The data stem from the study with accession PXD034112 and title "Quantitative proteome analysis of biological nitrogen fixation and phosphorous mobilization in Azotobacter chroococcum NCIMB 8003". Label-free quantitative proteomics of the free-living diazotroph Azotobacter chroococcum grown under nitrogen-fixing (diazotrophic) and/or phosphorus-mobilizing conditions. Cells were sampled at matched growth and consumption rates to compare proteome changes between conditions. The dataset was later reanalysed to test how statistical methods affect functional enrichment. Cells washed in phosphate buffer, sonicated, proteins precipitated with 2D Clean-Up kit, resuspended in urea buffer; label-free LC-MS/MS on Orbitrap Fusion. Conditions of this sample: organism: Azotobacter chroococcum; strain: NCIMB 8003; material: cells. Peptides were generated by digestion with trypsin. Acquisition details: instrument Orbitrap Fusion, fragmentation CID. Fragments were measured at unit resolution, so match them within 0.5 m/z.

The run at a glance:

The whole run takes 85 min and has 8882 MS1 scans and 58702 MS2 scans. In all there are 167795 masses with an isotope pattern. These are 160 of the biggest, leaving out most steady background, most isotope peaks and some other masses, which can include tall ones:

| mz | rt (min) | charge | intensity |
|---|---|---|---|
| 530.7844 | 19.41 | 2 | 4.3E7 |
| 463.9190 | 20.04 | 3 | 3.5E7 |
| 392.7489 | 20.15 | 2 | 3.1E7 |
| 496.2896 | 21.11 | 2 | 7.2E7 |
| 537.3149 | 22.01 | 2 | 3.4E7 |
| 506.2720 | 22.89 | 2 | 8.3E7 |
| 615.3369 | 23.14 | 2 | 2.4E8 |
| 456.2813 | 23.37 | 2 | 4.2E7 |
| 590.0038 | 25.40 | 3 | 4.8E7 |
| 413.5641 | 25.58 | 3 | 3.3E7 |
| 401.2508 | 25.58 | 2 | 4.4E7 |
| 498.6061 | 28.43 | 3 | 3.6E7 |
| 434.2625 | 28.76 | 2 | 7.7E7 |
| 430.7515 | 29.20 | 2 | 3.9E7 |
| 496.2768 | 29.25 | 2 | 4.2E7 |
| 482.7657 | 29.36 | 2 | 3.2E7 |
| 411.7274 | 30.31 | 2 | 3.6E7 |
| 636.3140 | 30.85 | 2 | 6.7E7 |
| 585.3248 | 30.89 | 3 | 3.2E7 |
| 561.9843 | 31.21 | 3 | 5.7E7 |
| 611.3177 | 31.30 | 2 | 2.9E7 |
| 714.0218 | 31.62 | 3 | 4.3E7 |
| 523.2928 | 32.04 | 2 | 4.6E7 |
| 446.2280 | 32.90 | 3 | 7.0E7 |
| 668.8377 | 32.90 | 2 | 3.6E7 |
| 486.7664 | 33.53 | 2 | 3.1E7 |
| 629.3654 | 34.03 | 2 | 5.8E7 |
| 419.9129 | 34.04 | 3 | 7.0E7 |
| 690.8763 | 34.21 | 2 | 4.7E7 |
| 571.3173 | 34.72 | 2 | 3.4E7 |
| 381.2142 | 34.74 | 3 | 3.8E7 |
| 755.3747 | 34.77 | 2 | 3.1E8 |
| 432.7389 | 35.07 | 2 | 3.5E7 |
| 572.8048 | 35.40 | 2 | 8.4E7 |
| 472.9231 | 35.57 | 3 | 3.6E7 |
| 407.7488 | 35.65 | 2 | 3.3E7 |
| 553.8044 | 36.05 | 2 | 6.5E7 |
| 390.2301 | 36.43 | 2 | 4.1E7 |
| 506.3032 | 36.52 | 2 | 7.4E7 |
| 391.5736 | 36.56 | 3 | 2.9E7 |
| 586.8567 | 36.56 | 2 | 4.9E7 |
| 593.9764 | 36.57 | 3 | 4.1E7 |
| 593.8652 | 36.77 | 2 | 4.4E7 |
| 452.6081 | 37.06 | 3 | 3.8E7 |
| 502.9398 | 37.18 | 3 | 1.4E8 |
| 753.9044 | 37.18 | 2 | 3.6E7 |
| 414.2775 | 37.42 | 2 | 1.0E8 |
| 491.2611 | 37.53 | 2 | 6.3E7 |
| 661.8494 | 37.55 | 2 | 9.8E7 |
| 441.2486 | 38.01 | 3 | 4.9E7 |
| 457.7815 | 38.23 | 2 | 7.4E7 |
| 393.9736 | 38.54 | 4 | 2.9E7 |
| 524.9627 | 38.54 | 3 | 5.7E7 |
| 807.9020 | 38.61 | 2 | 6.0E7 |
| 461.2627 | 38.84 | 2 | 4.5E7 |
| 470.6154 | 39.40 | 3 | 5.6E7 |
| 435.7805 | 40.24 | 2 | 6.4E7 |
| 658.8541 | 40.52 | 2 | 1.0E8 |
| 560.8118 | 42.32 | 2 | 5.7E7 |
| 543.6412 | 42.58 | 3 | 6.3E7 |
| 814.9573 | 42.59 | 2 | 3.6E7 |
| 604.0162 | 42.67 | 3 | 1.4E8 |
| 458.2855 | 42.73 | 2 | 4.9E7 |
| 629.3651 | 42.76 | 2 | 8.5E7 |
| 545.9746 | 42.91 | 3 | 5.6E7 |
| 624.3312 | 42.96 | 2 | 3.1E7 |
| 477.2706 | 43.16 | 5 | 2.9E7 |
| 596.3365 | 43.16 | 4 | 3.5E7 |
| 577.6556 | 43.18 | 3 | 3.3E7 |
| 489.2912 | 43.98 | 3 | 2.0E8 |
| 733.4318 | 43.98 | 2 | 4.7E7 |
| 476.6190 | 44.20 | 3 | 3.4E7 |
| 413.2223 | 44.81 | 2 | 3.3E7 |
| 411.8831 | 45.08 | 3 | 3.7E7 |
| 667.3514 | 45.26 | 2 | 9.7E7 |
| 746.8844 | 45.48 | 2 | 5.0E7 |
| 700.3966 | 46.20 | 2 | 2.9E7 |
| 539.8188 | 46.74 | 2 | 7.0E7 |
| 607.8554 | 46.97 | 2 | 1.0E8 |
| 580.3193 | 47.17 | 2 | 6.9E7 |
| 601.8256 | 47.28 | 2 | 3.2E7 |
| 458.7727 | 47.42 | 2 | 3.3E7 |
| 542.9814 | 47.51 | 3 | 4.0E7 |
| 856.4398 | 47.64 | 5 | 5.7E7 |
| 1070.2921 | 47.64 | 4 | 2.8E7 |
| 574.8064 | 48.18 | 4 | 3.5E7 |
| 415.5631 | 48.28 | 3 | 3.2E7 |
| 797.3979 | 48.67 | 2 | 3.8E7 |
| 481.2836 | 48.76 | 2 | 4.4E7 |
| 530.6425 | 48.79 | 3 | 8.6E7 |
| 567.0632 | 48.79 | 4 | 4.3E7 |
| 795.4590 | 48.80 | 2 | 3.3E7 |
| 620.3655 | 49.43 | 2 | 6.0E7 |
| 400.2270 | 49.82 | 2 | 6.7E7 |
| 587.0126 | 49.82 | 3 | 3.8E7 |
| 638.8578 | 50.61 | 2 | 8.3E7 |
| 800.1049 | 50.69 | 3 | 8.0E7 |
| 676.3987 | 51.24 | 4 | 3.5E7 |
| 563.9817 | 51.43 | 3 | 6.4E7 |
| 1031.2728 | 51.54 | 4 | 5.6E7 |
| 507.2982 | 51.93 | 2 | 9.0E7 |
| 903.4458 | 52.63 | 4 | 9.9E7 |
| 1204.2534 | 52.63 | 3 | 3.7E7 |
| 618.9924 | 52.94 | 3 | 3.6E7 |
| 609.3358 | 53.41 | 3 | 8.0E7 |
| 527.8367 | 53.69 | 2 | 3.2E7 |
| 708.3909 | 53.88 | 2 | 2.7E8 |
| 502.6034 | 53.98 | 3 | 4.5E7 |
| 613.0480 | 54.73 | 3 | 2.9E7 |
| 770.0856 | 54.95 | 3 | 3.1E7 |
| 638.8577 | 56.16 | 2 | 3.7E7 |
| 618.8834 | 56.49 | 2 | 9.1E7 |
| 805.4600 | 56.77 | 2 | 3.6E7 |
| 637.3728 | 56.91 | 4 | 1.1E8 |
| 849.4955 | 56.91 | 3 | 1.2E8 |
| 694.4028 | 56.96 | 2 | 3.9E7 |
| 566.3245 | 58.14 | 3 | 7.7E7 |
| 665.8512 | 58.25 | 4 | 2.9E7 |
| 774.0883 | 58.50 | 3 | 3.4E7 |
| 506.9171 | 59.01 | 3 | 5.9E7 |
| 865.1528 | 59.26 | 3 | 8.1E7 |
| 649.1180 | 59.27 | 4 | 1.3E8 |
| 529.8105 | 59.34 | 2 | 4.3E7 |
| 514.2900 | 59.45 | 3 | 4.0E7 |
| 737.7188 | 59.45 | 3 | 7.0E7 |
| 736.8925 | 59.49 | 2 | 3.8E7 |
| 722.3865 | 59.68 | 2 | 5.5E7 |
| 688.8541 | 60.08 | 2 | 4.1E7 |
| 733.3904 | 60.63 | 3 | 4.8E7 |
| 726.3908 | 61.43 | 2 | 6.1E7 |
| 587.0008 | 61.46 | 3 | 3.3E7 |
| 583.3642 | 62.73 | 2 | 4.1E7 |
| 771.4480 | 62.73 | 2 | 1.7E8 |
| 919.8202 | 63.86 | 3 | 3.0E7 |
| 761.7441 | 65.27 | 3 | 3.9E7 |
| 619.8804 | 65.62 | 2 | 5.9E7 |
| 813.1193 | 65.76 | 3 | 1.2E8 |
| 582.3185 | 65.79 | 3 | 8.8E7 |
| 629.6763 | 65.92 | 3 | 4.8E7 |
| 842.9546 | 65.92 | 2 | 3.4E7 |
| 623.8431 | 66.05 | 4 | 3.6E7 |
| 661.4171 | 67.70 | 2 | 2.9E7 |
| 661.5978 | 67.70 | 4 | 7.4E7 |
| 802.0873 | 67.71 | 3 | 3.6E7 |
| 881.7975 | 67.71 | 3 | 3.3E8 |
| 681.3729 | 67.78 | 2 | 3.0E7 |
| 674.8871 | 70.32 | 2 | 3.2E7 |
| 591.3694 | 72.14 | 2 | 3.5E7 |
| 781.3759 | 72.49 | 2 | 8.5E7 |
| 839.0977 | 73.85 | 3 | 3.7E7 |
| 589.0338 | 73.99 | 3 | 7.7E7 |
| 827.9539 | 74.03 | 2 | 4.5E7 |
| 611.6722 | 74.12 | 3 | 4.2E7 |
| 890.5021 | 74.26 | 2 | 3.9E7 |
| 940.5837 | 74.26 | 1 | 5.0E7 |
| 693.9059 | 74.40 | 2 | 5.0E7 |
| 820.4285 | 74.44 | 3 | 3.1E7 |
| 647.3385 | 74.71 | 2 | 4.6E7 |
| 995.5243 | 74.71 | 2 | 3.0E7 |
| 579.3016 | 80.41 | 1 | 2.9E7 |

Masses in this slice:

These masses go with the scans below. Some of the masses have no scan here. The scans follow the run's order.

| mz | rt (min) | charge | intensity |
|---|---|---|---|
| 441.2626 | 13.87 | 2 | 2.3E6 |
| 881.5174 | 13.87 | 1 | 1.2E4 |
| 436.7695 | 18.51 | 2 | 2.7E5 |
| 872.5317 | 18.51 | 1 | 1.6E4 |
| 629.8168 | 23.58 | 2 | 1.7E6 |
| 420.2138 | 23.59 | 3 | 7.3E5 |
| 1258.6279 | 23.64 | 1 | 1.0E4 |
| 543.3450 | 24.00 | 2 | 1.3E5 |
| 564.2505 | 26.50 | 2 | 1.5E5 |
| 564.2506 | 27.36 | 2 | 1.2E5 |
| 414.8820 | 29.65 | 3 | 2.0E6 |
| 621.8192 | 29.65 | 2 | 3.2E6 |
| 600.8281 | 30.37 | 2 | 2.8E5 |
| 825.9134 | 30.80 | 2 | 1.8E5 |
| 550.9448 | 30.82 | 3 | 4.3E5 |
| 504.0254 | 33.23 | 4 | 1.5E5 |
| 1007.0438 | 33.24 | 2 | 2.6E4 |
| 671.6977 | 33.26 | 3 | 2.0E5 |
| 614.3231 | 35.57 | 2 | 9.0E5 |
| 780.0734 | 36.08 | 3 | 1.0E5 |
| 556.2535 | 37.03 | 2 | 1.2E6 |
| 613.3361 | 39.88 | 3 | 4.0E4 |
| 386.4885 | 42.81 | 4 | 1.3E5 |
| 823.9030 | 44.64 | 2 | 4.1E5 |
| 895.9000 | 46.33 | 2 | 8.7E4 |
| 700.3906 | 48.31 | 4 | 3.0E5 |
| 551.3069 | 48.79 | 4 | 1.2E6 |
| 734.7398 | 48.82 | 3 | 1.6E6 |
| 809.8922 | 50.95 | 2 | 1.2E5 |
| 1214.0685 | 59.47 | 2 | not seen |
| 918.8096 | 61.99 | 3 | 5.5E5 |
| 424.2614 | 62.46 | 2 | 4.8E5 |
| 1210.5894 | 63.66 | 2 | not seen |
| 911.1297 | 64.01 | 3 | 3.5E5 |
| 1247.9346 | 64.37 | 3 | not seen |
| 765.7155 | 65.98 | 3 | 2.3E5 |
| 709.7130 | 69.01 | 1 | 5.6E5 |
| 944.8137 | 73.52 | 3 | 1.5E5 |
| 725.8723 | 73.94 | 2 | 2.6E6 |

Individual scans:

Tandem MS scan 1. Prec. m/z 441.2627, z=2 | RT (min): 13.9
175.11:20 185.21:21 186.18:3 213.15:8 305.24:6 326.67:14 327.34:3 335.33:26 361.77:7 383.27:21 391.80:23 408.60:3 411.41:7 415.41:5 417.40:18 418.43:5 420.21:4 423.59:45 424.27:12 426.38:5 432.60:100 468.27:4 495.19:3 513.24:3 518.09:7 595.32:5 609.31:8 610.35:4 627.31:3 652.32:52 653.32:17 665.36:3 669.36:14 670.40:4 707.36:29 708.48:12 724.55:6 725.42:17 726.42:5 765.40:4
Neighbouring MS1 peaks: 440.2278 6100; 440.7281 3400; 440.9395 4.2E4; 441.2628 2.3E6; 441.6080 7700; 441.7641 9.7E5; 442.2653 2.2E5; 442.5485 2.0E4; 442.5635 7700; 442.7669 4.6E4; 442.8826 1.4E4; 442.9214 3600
Proposed sequence: VLGGSHRR
Estimated confidence: 0.98
Ions assigned:
  175.11 y1
  185.21 a2
  213.15 b2
  327.34 b4
  335.33 y6(2+)
  391.80 y7(2+)
  432.60 prec-H2O(2+)
  468.27 y3
  595.32 y5-NH3
  652.32 y6-NH3
  653.32 y6-NH3 13C
  669.36 y6
  670.40 y6 13C
  707.36 b7
  708.48 b7 13C
  765.40 y7-NH3

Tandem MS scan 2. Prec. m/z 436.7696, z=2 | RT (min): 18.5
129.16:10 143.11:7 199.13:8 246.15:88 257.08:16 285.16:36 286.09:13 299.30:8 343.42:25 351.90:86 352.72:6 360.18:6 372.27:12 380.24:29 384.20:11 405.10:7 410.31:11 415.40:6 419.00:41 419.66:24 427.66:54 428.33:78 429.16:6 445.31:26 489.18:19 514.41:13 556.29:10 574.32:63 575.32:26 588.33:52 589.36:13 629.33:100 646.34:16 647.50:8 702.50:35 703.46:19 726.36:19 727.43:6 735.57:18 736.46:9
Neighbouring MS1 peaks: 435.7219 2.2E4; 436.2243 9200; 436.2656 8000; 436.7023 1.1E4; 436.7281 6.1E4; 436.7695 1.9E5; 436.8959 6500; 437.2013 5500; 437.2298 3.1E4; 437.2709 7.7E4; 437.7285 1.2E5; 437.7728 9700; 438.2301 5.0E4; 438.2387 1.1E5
Proposed sequence: GLKEAQVK
Estimated confidence: 0.99
Ions assigned:
  129.16 y1-H2O
  143.11 a2
  246.15 y2
  299.30 b3
  351.90 y6(2+)
  410.31 b4-H2O
  427.66 prec-H2O(2+)
  445.31 y4
  556.29 y5-H2O
  574.32 y5
  575.32 y5 13C
  702.50 y6
  703.46 y6 13C
  726.36 b7
  727.43 b7 13C

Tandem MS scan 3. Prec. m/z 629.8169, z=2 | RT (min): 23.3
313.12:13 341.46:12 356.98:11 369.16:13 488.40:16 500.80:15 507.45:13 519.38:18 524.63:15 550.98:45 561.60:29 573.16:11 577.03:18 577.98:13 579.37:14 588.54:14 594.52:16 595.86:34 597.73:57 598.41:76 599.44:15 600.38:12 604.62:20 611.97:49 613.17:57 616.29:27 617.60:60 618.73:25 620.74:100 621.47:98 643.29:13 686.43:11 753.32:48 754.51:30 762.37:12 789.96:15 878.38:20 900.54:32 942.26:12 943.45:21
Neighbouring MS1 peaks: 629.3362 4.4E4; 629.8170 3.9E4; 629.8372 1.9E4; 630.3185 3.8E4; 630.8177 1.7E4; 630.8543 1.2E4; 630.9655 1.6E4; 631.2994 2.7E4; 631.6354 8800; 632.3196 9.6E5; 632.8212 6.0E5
Proposed sequence: GTSLM[Oxidation]HPSDVAK
Estimated confidence: 0.99
Ions assigned:
  507.45 y9(2+)
  519.38 y5
  550.98 y10(2+)
  616.29 y6
  620.74 prec-H2O(2+)
  643.29 b6
  753.32 y7
  754.51 y7 13C
  900.54 y8
  942.26 b9

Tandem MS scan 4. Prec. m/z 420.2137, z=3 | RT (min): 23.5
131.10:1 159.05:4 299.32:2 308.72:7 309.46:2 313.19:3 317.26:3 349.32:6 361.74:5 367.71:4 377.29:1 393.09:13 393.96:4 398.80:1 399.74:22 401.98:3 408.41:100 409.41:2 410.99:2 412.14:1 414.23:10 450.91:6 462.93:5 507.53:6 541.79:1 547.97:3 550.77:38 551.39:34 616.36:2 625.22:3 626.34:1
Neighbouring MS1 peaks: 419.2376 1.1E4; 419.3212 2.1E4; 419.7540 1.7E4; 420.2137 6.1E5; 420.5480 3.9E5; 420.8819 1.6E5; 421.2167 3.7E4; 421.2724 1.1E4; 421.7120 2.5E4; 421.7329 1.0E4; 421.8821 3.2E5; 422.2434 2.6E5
Same neutral mass as scan 3, in a different charge state and at about the same time. Recurring here: that scan's y6, y9(2+) and y10(2+).
Proposed sequence: GTSLM[Oxidation]HPSDVAK
Estimated confidence: 0.99
Ions assigned:
  159.05 b2
  308.72 y6(2+)
  313.19 b6-H2O(2+)
  317.26 y3
  450.91 y8(2+)
  507.53 y9(2+)
  550.77 y10(2+)
  616.36 y6
  625.22 b6-H2O
  626.34 b6-H2O 13C

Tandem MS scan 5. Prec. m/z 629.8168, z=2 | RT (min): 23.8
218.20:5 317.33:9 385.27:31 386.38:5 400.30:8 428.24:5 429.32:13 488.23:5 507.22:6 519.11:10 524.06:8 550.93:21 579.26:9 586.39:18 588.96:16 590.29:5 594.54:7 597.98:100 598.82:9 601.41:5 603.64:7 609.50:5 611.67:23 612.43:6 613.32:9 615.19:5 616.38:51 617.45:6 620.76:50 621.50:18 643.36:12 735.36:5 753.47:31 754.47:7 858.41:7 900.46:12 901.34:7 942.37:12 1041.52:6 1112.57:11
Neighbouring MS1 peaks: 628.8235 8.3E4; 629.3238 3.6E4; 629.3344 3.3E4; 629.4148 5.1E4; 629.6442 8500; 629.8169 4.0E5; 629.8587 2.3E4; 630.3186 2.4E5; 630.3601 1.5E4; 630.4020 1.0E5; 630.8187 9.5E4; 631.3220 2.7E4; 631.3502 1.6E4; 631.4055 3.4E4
The same precursor as scan 3. Recurring here: that scan's b6, b9, y6, y7, y8, y9(2+) and y10(2+).
Proposed sequence: GTSLM[Oxidation]HPSDVAK
Estimated confidence: 0.99
Ions assigned:
  317.33 y3
  488.23 b5-H2O
  507.22 y9(2+)
  550.93 y10(2+)
  601.41 y11(2+)
  616.38 y6
  617.45 y6 13C
  620.76 prec-H2O(2+)
  643.36 b6
  735.36 y7-H2O
  753.47 y7
  754.47 y7 13C
  900.46 y8
  901.34 y8 13C
  942.37 b9
  1041.52 b10
  1112.57 b11

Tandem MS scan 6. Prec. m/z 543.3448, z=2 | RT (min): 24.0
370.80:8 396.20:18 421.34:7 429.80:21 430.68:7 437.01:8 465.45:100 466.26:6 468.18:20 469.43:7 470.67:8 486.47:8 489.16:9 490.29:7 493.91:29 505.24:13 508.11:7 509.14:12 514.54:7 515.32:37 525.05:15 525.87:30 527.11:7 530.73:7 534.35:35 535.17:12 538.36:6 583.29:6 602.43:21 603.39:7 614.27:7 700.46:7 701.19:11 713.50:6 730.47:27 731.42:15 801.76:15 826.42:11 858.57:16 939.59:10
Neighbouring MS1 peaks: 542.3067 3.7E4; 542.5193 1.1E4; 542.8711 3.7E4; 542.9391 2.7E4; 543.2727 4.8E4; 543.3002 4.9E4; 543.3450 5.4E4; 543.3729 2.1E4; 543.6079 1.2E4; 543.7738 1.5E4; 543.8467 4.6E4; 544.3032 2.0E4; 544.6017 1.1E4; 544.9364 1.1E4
Proposed sequence: VGGAAQTKIIK
Estimated confidence: 0.98
Ions assigned:
  437.01 y8(2+)
  465.45 y9(2+)
  493.91 y10(2+)
  534.35 prec-H2O(2+)
  602.43 y5
  603.39 y5 13C
  730.47 y6
  731.42 y6 13C
  826.42 b9
  939.59 b10

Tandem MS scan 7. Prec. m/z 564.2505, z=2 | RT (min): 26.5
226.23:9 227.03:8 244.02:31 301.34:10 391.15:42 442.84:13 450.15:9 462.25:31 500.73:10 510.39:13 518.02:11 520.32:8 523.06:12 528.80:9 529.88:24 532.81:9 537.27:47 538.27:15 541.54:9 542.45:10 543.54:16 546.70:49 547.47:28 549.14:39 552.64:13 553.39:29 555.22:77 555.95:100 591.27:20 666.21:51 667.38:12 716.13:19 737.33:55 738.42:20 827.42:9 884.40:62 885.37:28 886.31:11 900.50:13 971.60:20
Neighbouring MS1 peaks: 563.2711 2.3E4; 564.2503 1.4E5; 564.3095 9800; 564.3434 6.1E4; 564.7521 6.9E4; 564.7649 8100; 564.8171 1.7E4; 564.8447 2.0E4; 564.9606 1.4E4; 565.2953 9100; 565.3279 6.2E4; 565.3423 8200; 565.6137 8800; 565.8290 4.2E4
Proposed sequence: DQFAESM[Oxidation]QR
Estimated confidence: 0.99
Ions assigned:
  226.23 b2-H2O
  244.02 b2
  391.15 b3
  442.84 y7(2+)
  450.15 y3
  462.25 b4
  520.32 y4-NH3
  537.27 y4
  538.27 y4 13C
  555.22 prec-H2O(2+)
  591.27 b5
  666.21 y5
  667.38 y5 13C
  737.33 y6
  738.42 y6 13C
  884.40 y7
  885.37 y7 13C

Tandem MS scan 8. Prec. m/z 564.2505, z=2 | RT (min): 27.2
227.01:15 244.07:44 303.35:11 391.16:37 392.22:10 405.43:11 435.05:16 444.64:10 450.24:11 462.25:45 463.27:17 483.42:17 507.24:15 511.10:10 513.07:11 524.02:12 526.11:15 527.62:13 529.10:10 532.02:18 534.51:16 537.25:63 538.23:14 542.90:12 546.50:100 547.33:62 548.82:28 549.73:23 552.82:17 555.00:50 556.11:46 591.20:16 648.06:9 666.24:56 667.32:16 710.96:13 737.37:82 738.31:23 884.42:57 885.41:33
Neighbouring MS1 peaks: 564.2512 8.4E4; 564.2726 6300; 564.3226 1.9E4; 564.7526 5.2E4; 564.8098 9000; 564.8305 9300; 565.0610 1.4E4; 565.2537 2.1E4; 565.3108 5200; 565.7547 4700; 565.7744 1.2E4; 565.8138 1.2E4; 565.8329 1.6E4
Same precursor as scan 7. The peaks in common include that scan's b3, b4, b5, y3, y4, y5, y6 and y7.
Proposed sequence: DQFAESM[Oxidation]QR
Estimated confidence: 0.99
Ions assigned:
  227.01 b2-NH3
  244.07 b2
  391.16 b3
  392.22 b3 13C
  450.24 y3
  462.25 b4
  463.27 b4 13C
  537.25 y4
  538.23 y4 13C
  555.00 prec-H2O(2+)
  591.20 b5
  666.24 y5
  667.32 y5 13C
  737.37 y6
  738.31 y6 13C
  884.42 y7
  885.41 y7 13C

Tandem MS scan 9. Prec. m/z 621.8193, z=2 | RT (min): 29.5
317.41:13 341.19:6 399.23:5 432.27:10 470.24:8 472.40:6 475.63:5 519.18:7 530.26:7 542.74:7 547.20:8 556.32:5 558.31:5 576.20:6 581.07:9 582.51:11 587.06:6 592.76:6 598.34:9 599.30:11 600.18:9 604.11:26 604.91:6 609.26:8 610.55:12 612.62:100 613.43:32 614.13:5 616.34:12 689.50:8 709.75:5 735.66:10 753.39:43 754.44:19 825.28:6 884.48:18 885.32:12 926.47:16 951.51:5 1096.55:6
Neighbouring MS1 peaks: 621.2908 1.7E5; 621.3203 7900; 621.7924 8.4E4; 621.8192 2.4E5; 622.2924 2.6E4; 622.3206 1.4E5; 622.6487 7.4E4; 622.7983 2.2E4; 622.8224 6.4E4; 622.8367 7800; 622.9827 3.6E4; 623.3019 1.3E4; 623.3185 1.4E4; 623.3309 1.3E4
Against scan 5, the neutral mass is about 15.99 Da lighter. Shared peaks include that scan's y3, y6 and y7. Shifted by that mass, divided by the ion's charge: that scan's b9 to 926.47, b11 to 1096.55, y8 to 884.48, y10(2+) to 542.74.
Proposed sequence: GTSLMHPSDVAK
Estimated confidence: 0.99
Ions assigned:
  317.41 y3
  341.19 b4-H2O
  432.27 y4
  519.18 y5
  542.74 y10(2+)
  598.34 y6-H2O
  599.30 y6-NH3 or a6
  609.26 b6-H2O
  612.62 prec-H2O(2+)
  616.34 y6
  753.39 y7
  754.44 y7 13C
  884.48 y8
  885.32 y8 13C
  926.47 b9
  1096.55 b11

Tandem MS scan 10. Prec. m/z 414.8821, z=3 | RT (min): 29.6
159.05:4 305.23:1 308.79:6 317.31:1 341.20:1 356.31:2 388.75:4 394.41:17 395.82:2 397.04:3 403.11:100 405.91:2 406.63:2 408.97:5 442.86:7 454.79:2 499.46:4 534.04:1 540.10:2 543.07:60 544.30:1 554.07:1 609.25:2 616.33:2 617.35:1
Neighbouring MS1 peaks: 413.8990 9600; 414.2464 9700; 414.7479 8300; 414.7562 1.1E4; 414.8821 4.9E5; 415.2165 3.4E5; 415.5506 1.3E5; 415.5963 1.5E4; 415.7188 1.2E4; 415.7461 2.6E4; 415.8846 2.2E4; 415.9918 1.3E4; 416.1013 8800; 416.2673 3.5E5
Relative to scan 4, this peptide measures about 15.99 Da lighter. The peaks in common include scan 4's b2 and y6(2+). Moved by the same mass, divided by the ion's charge: that scan's y8(2+) to 442.86, y9(2+) to 499.46, y10(2+) to 543.07.
Proposed sequence: GTSLMHPSDVAK
Estimated confidence: 0.99
Ions assigned:
  159.05 b2
  308.79 y6(2+)
  408.97 prec-H2O(3+)
  442.86 y8(2+)
  454.79 b9-H2O(2+)
  499.46 y9(2+)
  543.07 y10(2+)

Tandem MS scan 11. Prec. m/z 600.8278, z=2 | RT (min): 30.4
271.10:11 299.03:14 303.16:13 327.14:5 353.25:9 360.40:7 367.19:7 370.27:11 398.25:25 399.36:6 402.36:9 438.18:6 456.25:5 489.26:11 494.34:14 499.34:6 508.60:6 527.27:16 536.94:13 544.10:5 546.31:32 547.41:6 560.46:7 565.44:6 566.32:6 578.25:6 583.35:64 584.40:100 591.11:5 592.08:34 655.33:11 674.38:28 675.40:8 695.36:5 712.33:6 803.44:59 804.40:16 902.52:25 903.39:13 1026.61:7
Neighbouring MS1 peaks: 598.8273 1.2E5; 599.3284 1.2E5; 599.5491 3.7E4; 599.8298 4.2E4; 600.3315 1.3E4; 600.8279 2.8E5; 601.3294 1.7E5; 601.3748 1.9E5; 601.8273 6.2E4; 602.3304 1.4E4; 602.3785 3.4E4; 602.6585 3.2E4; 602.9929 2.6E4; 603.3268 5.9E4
Proposed sequence: AGGLVEQGSVQR
Estimated confidence: 0.99
Ions assigned:
  271.10 a4
  299.03 b4
  303.16 y2
  370.27 a5
  398.25 b5
  399.36 b5 13C
  402.36 y3 or y7(2+)
  489.26 y4
  527.27 b6
  536.94 y10(2+)
  546.31 y5
  547.41 y5 13C
  565.44 y11(2+)
  592.08 prec-H2O(2+)
  655.33 b7
  674.38 y6
  675.40 y6 13C
  695.36 b8-NH3
  712.33 b8
  803.44 y7
  804.40 y7 13C
  902.52 y8
  903.39 y8 13C
  1026.61 b11

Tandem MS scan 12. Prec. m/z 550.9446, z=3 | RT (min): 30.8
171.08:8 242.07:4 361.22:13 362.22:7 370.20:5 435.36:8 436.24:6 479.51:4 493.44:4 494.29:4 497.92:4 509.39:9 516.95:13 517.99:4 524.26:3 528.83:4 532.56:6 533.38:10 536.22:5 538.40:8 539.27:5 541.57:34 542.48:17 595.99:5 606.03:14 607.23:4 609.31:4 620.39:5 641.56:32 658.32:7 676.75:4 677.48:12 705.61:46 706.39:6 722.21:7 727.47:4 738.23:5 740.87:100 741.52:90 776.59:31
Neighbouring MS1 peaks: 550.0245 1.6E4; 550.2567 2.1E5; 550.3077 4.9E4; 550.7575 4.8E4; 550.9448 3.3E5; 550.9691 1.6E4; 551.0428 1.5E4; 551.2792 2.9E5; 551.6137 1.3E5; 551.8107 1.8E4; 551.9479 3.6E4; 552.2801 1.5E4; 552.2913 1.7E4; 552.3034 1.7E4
Proposed sequence: VAAGAAGGHWDPQNTAK
Estimated confidence: 0.99
Ions assigned:
  171.08 b2
  242.07 b3
  370.20 b5
  606.03 y11(2+)
  641.56 y12(2+)
  658.32 y6
  676.75 y13(2+)
  705.61 y14(2+)
  740.87 y15(2+)
  776.59 y16(2+)

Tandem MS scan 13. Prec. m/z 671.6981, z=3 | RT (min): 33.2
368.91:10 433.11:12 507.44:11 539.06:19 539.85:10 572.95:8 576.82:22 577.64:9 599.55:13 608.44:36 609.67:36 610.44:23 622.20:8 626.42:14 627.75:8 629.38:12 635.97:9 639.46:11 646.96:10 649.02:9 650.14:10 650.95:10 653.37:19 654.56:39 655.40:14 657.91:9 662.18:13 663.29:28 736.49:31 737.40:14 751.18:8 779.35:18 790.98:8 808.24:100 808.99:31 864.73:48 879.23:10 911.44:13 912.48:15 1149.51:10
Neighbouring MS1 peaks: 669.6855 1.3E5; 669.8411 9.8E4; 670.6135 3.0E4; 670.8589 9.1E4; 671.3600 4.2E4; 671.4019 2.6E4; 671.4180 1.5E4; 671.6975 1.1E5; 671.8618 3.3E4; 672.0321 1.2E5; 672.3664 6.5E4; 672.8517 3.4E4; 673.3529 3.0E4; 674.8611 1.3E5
Proposed sequence: GEVIGGQHEELKPQAPAPR
Estimated confidence: 0.90
Ions assigned:
  368.91 y7(2+)
  433.11 y8(2+)
  576.82 y16(3+)
  609.67 y11-H2O(2+) or y17(3+)
  639.46 y6
  736.49 y7
  737.40 y7 13C
  751.18 y13(2+)
  808.24 y15(2+)
  864.73 y16(2+) or y8
  1149.51 b11

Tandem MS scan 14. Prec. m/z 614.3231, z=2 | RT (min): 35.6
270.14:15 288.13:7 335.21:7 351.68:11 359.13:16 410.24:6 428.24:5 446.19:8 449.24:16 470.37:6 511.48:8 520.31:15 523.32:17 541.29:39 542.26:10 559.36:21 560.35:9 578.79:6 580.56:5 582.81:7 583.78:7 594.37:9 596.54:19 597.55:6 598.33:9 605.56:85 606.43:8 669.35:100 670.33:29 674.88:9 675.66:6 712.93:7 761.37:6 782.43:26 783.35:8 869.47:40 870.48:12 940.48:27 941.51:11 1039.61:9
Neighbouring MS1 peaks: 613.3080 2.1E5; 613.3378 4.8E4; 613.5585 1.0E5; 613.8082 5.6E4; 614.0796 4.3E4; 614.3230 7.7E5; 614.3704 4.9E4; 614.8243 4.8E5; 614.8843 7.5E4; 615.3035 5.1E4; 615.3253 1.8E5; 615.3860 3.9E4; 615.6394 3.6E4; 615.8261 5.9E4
Proposed sequence: STVASLGYNTSK
Estimated confidence: 0.99
Ions assigned:
  270.14 b3-H2O
  288.13 b3
  335.21 y3
  359.13 b4
  428.24 b5-H2O
  446.19 b5
  449.24 y4
  511.48 y10-H2O(2+)
  520.31 y10(2+)
  541.29 b6-H2O
  542.26 b6-H2O 13C
  559.36 b6
  560.35 b6 13C
  594.37 y5-H2O
  598.33 b7-H2O
  605.56 prec-H2O(2+)
  669.35 y6
  670.33 y6 13C
  761.37 b8-H2O
  782.43 y7
  783.35 y7 13C
  869.47 y8
  870.48 y8 13C
  940.48 y9
  941.51 y9 13C
  1039.61 y10

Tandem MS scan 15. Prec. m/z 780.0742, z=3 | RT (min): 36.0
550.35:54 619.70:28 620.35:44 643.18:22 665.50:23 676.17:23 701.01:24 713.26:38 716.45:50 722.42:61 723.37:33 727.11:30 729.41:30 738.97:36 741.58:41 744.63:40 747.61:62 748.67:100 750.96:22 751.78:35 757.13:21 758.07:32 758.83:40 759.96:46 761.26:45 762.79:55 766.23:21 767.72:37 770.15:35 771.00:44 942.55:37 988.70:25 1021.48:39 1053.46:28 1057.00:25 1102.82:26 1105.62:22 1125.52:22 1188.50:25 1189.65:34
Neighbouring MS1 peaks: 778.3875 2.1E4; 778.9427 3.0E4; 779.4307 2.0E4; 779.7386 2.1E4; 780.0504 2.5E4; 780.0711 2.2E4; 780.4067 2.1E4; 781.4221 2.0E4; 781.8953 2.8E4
Proposed sequence: no confident match

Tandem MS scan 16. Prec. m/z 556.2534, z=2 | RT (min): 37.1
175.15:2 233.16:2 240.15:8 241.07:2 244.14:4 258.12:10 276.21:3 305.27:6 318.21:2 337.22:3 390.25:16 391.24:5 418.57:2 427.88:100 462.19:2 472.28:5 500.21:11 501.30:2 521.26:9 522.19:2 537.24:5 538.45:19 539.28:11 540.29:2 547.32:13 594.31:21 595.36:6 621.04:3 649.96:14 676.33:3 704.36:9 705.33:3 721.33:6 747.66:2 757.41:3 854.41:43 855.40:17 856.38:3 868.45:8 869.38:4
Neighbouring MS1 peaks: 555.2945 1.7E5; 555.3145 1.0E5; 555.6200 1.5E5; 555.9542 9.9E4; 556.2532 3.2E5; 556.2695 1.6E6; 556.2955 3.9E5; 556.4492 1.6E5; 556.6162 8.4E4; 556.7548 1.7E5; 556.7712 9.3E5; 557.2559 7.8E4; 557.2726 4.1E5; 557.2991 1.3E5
Against scan 7, the neutral mass is about 15.99 Da lighter. The peaks in common include that scan's b2 and b4. Shifted by that mass: scan 7's y4 to 521.26, y6 to 721.33, y7 to 868.45.
Proposed sequence: DQFAESMQR
Estimated confidence: 0.90
Ions assigned:
  175.15 y1
  244.14 b2
  462.19 b4
  521.26 y4
  522.19 y4 13C
  547.32 prec-H2O(2+)
  704.36 y6-NH3
  705.33 y6-NH3 13C
  721.33 y6
  868.45 y7
  869.38 y7 13C

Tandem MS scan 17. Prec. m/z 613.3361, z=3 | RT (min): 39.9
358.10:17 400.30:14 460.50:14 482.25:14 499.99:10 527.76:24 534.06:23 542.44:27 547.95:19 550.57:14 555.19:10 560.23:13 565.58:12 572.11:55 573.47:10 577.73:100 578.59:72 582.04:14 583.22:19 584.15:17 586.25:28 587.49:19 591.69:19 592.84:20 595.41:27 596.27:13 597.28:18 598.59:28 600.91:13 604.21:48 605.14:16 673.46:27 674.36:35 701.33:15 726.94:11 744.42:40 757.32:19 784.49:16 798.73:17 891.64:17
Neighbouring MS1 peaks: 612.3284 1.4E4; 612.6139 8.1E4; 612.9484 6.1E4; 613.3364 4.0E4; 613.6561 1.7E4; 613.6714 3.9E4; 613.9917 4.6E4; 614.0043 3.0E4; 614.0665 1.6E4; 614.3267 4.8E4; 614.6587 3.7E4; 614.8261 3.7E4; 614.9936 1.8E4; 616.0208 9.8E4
Proposed sequence: KIKEEGVYFASPVDGAK
Estimated confidence: 0.90
Ions assigned:
  527.76 y10(2+)
  547.95 b9(2+)
  577.73 y11(2+)
  586.25 y6
  673.46 y7
  744.42 y8
  784.49 b7
  891.64 y9

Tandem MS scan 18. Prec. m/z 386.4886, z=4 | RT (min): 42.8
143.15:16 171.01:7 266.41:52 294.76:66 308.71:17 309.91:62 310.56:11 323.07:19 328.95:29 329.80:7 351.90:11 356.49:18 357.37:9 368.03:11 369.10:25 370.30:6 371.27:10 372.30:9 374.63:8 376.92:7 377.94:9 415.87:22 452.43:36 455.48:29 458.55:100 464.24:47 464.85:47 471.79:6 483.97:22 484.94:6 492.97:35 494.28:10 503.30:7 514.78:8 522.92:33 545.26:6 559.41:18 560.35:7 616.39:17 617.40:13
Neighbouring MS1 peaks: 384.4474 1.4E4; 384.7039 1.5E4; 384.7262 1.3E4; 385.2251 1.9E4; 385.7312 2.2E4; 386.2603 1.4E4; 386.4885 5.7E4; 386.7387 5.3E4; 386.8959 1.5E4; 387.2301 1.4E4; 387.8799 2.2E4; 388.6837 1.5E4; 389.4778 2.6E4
Proposed sequence: GIKFIGPSAEVIRR
Estimated confidence: 0.90
Ions assigned:
  143.15 a2
  171.01 b2
  308.71 b6(2+)
  309.91 y8(3+)
  415.87 y7(2+) or y11(3+)
  458.55 y12(3+)
  464.24 y8(2+)
  483.97 y9-H2O(2+)
  492.97 y9(2+)
  559.41 b5
  560.35 b5 13C
  616.39 b6

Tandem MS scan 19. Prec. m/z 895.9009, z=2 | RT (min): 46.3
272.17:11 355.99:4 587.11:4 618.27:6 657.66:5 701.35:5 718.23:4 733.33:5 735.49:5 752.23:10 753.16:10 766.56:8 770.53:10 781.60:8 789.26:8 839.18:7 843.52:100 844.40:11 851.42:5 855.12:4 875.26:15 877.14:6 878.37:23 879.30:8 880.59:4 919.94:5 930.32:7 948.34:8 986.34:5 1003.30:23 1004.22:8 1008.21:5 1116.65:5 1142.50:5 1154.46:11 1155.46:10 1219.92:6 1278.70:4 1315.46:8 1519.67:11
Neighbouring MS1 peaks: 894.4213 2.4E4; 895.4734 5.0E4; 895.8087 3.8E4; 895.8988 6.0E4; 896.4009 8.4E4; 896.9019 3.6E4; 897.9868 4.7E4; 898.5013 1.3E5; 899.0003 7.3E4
Proposed sequence: TLSEDELC[Carbamidomethyl]PQC[Carbamidomethyl]ADPR
Estimated confidence: 0.90
Ions assigned:
  272.17 y2
  618.27 y5
  770.53 b7-H2O
  843.52 y7
  844.40 y7 13C
  930.32 b8-H2O
  948.34 b8
  986.34 y8-NH3
  1003.30 y8
  1004.22 y8 13C
  1116.65 y9
  1315.46 b11-H2O
  1519.67 b13

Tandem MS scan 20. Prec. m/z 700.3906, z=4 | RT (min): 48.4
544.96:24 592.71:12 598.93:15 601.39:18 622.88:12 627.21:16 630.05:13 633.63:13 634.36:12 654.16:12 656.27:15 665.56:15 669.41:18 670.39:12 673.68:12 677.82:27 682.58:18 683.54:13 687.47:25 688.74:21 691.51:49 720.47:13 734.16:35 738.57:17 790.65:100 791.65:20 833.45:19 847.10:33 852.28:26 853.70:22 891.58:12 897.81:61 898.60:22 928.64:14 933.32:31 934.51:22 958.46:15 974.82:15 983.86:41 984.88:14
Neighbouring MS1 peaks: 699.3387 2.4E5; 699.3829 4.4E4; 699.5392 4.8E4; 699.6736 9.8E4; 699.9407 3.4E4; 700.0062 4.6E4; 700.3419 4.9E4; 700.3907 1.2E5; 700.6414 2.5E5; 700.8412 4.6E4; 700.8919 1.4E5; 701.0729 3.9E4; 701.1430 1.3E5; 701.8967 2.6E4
Proposed sequence: KVYNQSLTATLIEAHGEKQAEQIVK
Estimated confidence: 0.99
Ions assigned:
  669.41 y12(2+) or y6-H2O
  687.47 y6
  720.47 b6
  734.16 y13(2+)
  790.65 y14(2+)
  833.45 b7
  847.10 y15(2+)
  897.81 y16(2+)
  928.64 b17(2+)
  933.32 y17(2+)
  983.86 y18(2+)

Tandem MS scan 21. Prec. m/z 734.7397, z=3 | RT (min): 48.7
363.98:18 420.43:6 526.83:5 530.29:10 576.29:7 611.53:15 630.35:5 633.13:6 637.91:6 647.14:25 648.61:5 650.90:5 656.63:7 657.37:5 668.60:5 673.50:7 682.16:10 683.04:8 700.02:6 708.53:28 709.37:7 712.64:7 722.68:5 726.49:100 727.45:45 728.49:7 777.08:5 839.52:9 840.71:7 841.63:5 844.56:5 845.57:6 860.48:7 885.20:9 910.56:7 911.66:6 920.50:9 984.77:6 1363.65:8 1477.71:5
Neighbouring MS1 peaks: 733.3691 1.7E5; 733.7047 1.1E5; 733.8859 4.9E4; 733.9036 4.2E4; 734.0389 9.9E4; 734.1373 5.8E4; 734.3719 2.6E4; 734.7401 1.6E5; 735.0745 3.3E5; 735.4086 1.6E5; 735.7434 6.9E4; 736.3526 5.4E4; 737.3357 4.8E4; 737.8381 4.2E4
Proposed sequence: YAEASKEELEAAAIPVKVAGR
Estimated confidence: 0.99
Ions assigned:
  363.98 b3 or y7(2+)
  420.43 y8(2+)
  526.83 y11(2+)
  530.29 y5
  611.53 b11(2+)
  637.91 b12-H2O(2+)
  647.14 b12(2+)
  682.16 b13(2+)
  708.53 y7-H2O
  712.64 y14(2+)
  726.49 y7
  727.45 y7 13C
  777.08 y15(2+)
  839.52 y8
  910.56 y9
  920.50 y18(2+)
  984.77 y19(2+)
  1363.65 b13

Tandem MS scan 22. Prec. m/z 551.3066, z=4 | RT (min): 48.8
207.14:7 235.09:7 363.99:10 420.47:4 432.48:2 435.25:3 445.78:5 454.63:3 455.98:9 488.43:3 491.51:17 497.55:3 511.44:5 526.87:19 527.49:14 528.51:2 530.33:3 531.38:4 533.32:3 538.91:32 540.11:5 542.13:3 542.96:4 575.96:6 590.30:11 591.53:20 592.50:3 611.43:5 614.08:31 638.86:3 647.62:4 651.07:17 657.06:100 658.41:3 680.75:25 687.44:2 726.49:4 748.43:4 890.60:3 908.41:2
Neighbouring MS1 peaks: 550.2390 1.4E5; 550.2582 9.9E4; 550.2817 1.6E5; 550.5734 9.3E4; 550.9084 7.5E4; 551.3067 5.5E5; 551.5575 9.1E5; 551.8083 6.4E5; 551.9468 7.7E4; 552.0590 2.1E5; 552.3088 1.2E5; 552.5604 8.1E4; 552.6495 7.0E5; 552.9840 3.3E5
The same neutral mass as scan 21, at another charge and at about the same time. The peaks in common include scan 21's y5, y7 and y11(2+).
Proposed sequence: YAEASKEELEAAAIPVKVAGR
Estimated confidence: 0.99
Ions assigned:
  207.14 a2
  235.09 b2
  363.99 b3 or y7(2+)
  435.25 b4
  455.98 y9(2+)
  491.51 y10(2+)
  526.87 y11(2+)
  530.33 y5
  575.96 b10(2+)
  590.30 y17(3+)
  591.53 y12(2+)
  614.08 y18(3+)
  657.06 y19(3+)
  680.75 y20(3+)
  726.49 y7
  908.41 b8

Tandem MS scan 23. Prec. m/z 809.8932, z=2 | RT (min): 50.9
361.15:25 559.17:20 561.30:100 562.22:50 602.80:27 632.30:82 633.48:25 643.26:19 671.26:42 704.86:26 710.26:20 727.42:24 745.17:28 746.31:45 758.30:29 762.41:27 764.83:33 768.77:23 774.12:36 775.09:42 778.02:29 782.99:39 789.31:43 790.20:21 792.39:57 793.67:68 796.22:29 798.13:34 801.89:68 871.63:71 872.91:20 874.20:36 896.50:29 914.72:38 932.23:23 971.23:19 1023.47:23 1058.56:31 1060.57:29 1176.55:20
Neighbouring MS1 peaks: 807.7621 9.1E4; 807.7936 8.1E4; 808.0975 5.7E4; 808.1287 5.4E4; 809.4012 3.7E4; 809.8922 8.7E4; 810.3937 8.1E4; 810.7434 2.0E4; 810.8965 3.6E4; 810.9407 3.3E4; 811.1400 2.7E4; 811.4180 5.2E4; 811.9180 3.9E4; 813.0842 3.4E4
Proposed sequence: VSEQDADELASIDAR
Estimated confidence: 0.90
Ions assigned:
  361.15 y3
  559.17 b5
  561.30 y5
  562.22 y5 13C
  632.30 y6
  633.48 y6 13C
  643.26 y12-H2O(2+)
  727.42 y7-H2O or b7-H2O
  745.17 b7 or y7
  874.20 y8 or b8
  1058.56 b10
  1060.57 y10

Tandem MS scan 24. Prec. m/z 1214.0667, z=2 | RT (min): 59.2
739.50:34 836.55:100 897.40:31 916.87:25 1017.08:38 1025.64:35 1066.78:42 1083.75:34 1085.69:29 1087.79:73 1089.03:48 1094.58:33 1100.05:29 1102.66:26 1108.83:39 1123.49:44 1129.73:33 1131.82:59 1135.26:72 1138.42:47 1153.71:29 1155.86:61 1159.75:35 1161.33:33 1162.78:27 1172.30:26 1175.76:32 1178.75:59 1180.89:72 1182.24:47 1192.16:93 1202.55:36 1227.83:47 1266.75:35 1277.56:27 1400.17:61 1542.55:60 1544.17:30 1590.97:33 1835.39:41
Proposed sequence: no peptide assigned

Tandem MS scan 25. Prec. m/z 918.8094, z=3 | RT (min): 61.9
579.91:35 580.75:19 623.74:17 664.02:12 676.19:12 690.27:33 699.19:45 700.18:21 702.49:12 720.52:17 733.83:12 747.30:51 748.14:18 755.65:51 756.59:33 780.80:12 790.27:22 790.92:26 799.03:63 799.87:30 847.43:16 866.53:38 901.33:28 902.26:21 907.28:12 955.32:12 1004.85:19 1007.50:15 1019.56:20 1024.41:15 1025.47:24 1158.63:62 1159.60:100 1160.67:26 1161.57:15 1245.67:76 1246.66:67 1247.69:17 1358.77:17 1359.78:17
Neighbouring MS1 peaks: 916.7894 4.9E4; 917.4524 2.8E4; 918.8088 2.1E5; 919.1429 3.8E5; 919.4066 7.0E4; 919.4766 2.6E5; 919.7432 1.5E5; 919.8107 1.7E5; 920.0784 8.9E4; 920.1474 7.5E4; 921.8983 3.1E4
Proposed sequence: EIAMHVAASNPQFLSPSQVSEEAIAK
Estimated confidence: 0.90
Ions assigned:
  579.91 y11(2+)
  699.19 b13(2+)
  747.30 y7
  748.14 y7 13C
  755.65 b14(2+)
  799.03 b15(2+)
  847.43 b16(2+)
  955.32 b18(2+)
  1004.85 b19(2+)
  1007.50 b10-NH3
  1024.41 b10
  1158.63 y11
  1245.67 y12
  1246.66 y12 13C
  1358.77 y13
  1359.78 y13 13C

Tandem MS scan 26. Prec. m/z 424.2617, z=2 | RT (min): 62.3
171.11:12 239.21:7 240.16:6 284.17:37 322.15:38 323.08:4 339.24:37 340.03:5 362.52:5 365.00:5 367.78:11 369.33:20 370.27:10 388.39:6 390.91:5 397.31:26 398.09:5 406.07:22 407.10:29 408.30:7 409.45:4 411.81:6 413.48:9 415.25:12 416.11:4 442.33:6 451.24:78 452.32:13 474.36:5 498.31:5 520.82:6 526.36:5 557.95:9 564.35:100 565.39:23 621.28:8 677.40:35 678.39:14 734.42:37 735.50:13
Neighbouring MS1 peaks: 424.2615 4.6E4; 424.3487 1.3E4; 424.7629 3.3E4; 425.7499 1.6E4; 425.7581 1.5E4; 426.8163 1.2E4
Proposed sequence: LGLLEFR
Estimated confidence: 0.95
Ions assigned:
  171.11 b2
  284.17 b3
  322.15 y2
  339.24 y5(2+)
  367.78 y6(2+)
  369.33 a4
  397.31 b4
  415.25 prec-H2O(2+)
  451.24 y3
  452.32 y3 13C
  498.31 a5
  526.36 b5
  564.35 y4
  565.39 y4 13C
  677.40 y5
  678.39 y5 13C
  734.42 y6
  735.50 y6 13C

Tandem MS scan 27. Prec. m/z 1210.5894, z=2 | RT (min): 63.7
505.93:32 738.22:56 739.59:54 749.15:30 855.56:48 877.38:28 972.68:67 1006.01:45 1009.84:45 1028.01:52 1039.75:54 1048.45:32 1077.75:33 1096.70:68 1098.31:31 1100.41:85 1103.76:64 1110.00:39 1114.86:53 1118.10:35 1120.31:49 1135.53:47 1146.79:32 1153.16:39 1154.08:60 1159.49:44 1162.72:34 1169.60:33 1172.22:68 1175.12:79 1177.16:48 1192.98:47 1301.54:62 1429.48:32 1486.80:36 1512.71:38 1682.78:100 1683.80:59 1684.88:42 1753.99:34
Proposed sequence: LTGHEEAPAEDASTQGLIDYFR
Estimated confidence: 0.60
Ions assigned:
  738.22 b7
  749.15 y13-H2O(2+)
  877.38 y16(2+)
  1103.76 y20(2+)
  1154.08 y21(2+)
  1682.78 y15
  1683.80 y15 13C
  1753.99 y16

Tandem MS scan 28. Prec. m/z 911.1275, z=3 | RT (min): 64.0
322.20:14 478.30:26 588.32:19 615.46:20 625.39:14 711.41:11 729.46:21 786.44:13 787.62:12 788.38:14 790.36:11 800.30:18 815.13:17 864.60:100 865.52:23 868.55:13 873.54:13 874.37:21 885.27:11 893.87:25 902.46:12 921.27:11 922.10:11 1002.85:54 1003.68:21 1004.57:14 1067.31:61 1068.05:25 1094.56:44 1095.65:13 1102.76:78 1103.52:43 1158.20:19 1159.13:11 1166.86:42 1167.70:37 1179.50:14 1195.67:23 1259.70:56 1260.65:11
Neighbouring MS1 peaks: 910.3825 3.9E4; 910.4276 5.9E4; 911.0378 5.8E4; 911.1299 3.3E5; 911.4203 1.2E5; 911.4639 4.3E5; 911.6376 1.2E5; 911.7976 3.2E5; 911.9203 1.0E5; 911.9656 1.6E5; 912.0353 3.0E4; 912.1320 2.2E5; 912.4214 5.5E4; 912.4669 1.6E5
Proposed sequence: LTGQQAEYIGVNVEGPFKPDSYRY
Estimated confidence: 0.90
Ions assigned:
  588.32 y4
  615.46 y10(2+)
  711.41 b7-NH3
  729.46 y12(2+)
  786.44 y13(2+)
  800.30 y6
  864.60 y15(2+)
  873.54 y23(3+) or b8-H2O
  874.37 b8-NH3
  902.46 b17(2+)
  921.27 y16(2+)
  1002.85 y17(2+)
  1067.31 y18(2+)
  1102.76 y19(2+)
  1166.86 y20(2+)

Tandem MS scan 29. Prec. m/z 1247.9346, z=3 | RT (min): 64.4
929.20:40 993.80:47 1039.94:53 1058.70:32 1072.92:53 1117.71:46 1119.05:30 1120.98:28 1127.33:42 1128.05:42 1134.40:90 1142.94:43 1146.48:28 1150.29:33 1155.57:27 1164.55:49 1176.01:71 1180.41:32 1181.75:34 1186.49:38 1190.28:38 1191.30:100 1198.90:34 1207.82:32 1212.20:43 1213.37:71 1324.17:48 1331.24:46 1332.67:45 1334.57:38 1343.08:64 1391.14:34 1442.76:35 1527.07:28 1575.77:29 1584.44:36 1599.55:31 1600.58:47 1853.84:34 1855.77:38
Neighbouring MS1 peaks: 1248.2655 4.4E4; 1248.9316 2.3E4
Proposed sequence: DALISMSGTLQGM[Oxidation]PVVAC[Carbamidomethyl]AFEFSFMGGSMGAIVGER isolated at M+2
Estimated confidence: 0.20
Runners-up: DALISM[Oxidation]SGTLQGMPVVAC[Carbamidomethyl]AFEFSFMGGSMGAIVGER isolated at M+2 (prob. 0.10); DALISMSGTLQGMPVVAC[Carbamidomethyl]AFEFSFM[Oxidation]GGSMGAIVGER isolated at M+2 (prob. 0.05); DALISMSGTLQGMPVVAC[Carbamidomethyl]AFEFSFMGGSM[Oxidation]GAIVGER isolated at M+2 (prob. 0.05)
The fragments leave the site open.
Ions assigned for the leading candidate:
  1117.71 b11
  1146.48 y12-H2O or a12
  1164.55 y12
  1584.44 b31(2+)

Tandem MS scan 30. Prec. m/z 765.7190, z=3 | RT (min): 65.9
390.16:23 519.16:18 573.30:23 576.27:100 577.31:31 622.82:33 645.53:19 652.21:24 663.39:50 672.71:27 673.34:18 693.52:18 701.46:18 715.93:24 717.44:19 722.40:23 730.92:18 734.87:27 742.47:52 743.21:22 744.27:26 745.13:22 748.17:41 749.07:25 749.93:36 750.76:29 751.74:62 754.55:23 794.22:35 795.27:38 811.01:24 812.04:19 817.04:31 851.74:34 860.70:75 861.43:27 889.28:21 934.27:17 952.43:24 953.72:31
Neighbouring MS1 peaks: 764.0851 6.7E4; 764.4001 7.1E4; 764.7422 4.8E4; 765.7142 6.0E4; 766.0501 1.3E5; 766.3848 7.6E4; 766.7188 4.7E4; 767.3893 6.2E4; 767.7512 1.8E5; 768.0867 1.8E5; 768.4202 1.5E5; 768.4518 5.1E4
Proposed sequence: FRENGDDIVVVVSAMSGETNR
Estimated confidence: 0.99
Ions assigned:
  390.16 y3
  519.16 y4
  573.30 b10(2+)
  576.27 y5
  577.31 y5 13C
  622.82 b11(2+)
  663.39 y6
  672.71 b12(2+)
  715.93 b13(2+)
  751.74 b14(2+)
  794.22 y7
  817.04 b15(2+)
  860.70 b16(2+)
  889.28 b17(2+)
  952.43 y9
  953.72 b18(2+)

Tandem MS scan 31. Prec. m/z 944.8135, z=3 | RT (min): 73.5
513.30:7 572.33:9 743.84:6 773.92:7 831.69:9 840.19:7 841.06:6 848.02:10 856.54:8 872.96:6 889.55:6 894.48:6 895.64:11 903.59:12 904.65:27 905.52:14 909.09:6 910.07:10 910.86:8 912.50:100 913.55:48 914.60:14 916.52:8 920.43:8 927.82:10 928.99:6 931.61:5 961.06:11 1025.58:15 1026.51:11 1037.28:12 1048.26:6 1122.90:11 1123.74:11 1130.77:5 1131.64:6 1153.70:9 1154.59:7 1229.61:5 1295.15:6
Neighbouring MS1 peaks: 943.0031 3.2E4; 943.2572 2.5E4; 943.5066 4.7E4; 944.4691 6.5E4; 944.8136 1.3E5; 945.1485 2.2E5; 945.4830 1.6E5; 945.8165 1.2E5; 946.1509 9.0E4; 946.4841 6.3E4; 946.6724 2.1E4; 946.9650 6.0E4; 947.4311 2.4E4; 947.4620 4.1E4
Proposed sequence: IMMNVGNPDRAFDFAQLPNEGVGLAR
Estimated confidence: 0.90
Ions assigned:
  513.30 y10(2+)
  572.33 y6
  743.84 y14(2+)
  894.48 y9-H2O
  904.65 b16(2+)
  912.50 y9
  913.55 y9 13C
  961.06 b17(2+)
  1025.58 y10
  1026.51 y10 13C
  1037.28 y19(2+)
  1122.90 y21(2+)
  1153.70 y11
  1154.59 y11 13C

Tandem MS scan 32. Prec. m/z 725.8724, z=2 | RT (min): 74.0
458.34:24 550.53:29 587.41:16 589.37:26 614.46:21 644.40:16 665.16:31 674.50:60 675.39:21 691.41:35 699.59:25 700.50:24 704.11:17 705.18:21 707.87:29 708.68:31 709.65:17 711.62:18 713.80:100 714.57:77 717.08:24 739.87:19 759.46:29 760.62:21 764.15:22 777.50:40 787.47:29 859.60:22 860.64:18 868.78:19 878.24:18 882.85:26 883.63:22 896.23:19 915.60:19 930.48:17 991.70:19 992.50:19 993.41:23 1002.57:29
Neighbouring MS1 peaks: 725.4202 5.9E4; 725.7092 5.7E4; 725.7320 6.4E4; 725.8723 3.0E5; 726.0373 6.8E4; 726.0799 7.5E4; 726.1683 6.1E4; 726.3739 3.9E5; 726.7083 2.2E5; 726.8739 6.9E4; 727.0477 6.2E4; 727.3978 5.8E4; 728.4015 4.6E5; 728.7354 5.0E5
Proposed sequence: DFDASQLSEGLLR
Estimated confidence: 0.99
Ions assigned:
  458.34 y4
  587.41 y5
  674.50 y6
  675.39 y6 13C
  717.08 prec-H2O(2+)
  777.50 b7
  787.47 y7
  915.60 y8
  993.41 b9
  1002.57 y9

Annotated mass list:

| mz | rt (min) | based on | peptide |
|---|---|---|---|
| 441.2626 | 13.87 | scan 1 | VLGGSHRR |
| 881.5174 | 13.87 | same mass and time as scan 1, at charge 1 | VLGGSHRR |
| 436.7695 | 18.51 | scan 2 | GLKEAQVK |
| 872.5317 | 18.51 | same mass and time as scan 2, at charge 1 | GLKEAQVK |
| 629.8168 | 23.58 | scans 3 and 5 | GTSLM[Oxidation]HPSDVAK |
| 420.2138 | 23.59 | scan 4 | GTSLM[Oxidation]HPSDVAK |
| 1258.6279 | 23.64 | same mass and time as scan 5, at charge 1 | GTSLM[Oxidation]HPSDVAK |
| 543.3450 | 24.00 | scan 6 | VGGAAQTKIIK |
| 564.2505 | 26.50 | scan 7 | DQFAESM[Oxidation]QR |
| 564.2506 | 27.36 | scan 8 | DQFAESM[Oxidation]QR |
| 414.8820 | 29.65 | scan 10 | GTSLMHPSDVAK |
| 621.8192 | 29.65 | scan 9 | GTSLMHPSDVAK |
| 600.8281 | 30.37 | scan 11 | AGGLVEQGSVQR |
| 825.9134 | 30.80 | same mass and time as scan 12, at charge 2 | VAAGAAGGHWDPQNTAK |
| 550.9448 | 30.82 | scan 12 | VAAGAAGGHWDPQNTAK |
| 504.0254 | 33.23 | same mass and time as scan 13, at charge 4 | GEVIGGQHEELKPQAPAPR |
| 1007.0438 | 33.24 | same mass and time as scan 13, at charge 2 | GEVIGGQHEELKPQAPAPR |
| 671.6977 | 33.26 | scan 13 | GEVIGGQHEELKPQAPAPR |
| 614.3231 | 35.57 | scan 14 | STVASLGYNTSK |
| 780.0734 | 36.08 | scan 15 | not assigned |
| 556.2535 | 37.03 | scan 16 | DQFAESMQR |
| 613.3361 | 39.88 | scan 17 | KIKEEGVYFASPVDGAK |
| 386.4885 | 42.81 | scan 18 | GIKFIGPSAEVIRR |
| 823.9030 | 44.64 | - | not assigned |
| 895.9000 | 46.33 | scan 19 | TLSEDELC[Carbamidomethyl]PQC[Carbamidomethyl]ADPR |
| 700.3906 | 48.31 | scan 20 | KVYNQSLTATLIEAHGEKQAEQIVK |
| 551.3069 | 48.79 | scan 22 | YAEASKEELEAAAIPVKVAGR |
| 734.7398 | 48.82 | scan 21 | YAEASKEELEAAAIPVKVAGR |
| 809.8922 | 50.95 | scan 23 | VSEQDADELASIDAR |
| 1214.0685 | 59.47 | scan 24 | not assigned |
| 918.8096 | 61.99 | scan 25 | EIAMHVAASNPQFLSPSQVSEEAIAK |
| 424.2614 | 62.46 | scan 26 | LGLLEFR |
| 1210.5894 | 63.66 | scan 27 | LTGHEEAPAEDASTQGLIDYFR (uncertain) |
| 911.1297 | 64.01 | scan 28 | LTGQQAEYIGVNVEGPFKPDSYRY |
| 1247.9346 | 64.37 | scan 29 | DALISMSGTLQGM[Oxidation]PVVAC[Carbamidomethyl]AFEFSFMGGSMGAIVGER isolated at M+2 (only a guess) |
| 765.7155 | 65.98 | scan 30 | FRENGDDIVVVVSAMSGETNR |
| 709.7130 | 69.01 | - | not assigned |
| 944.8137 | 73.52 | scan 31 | IMMNVGNPDRAFDFAQLPNEGVGLAR |
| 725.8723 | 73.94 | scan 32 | DFDASQLSEGLLR |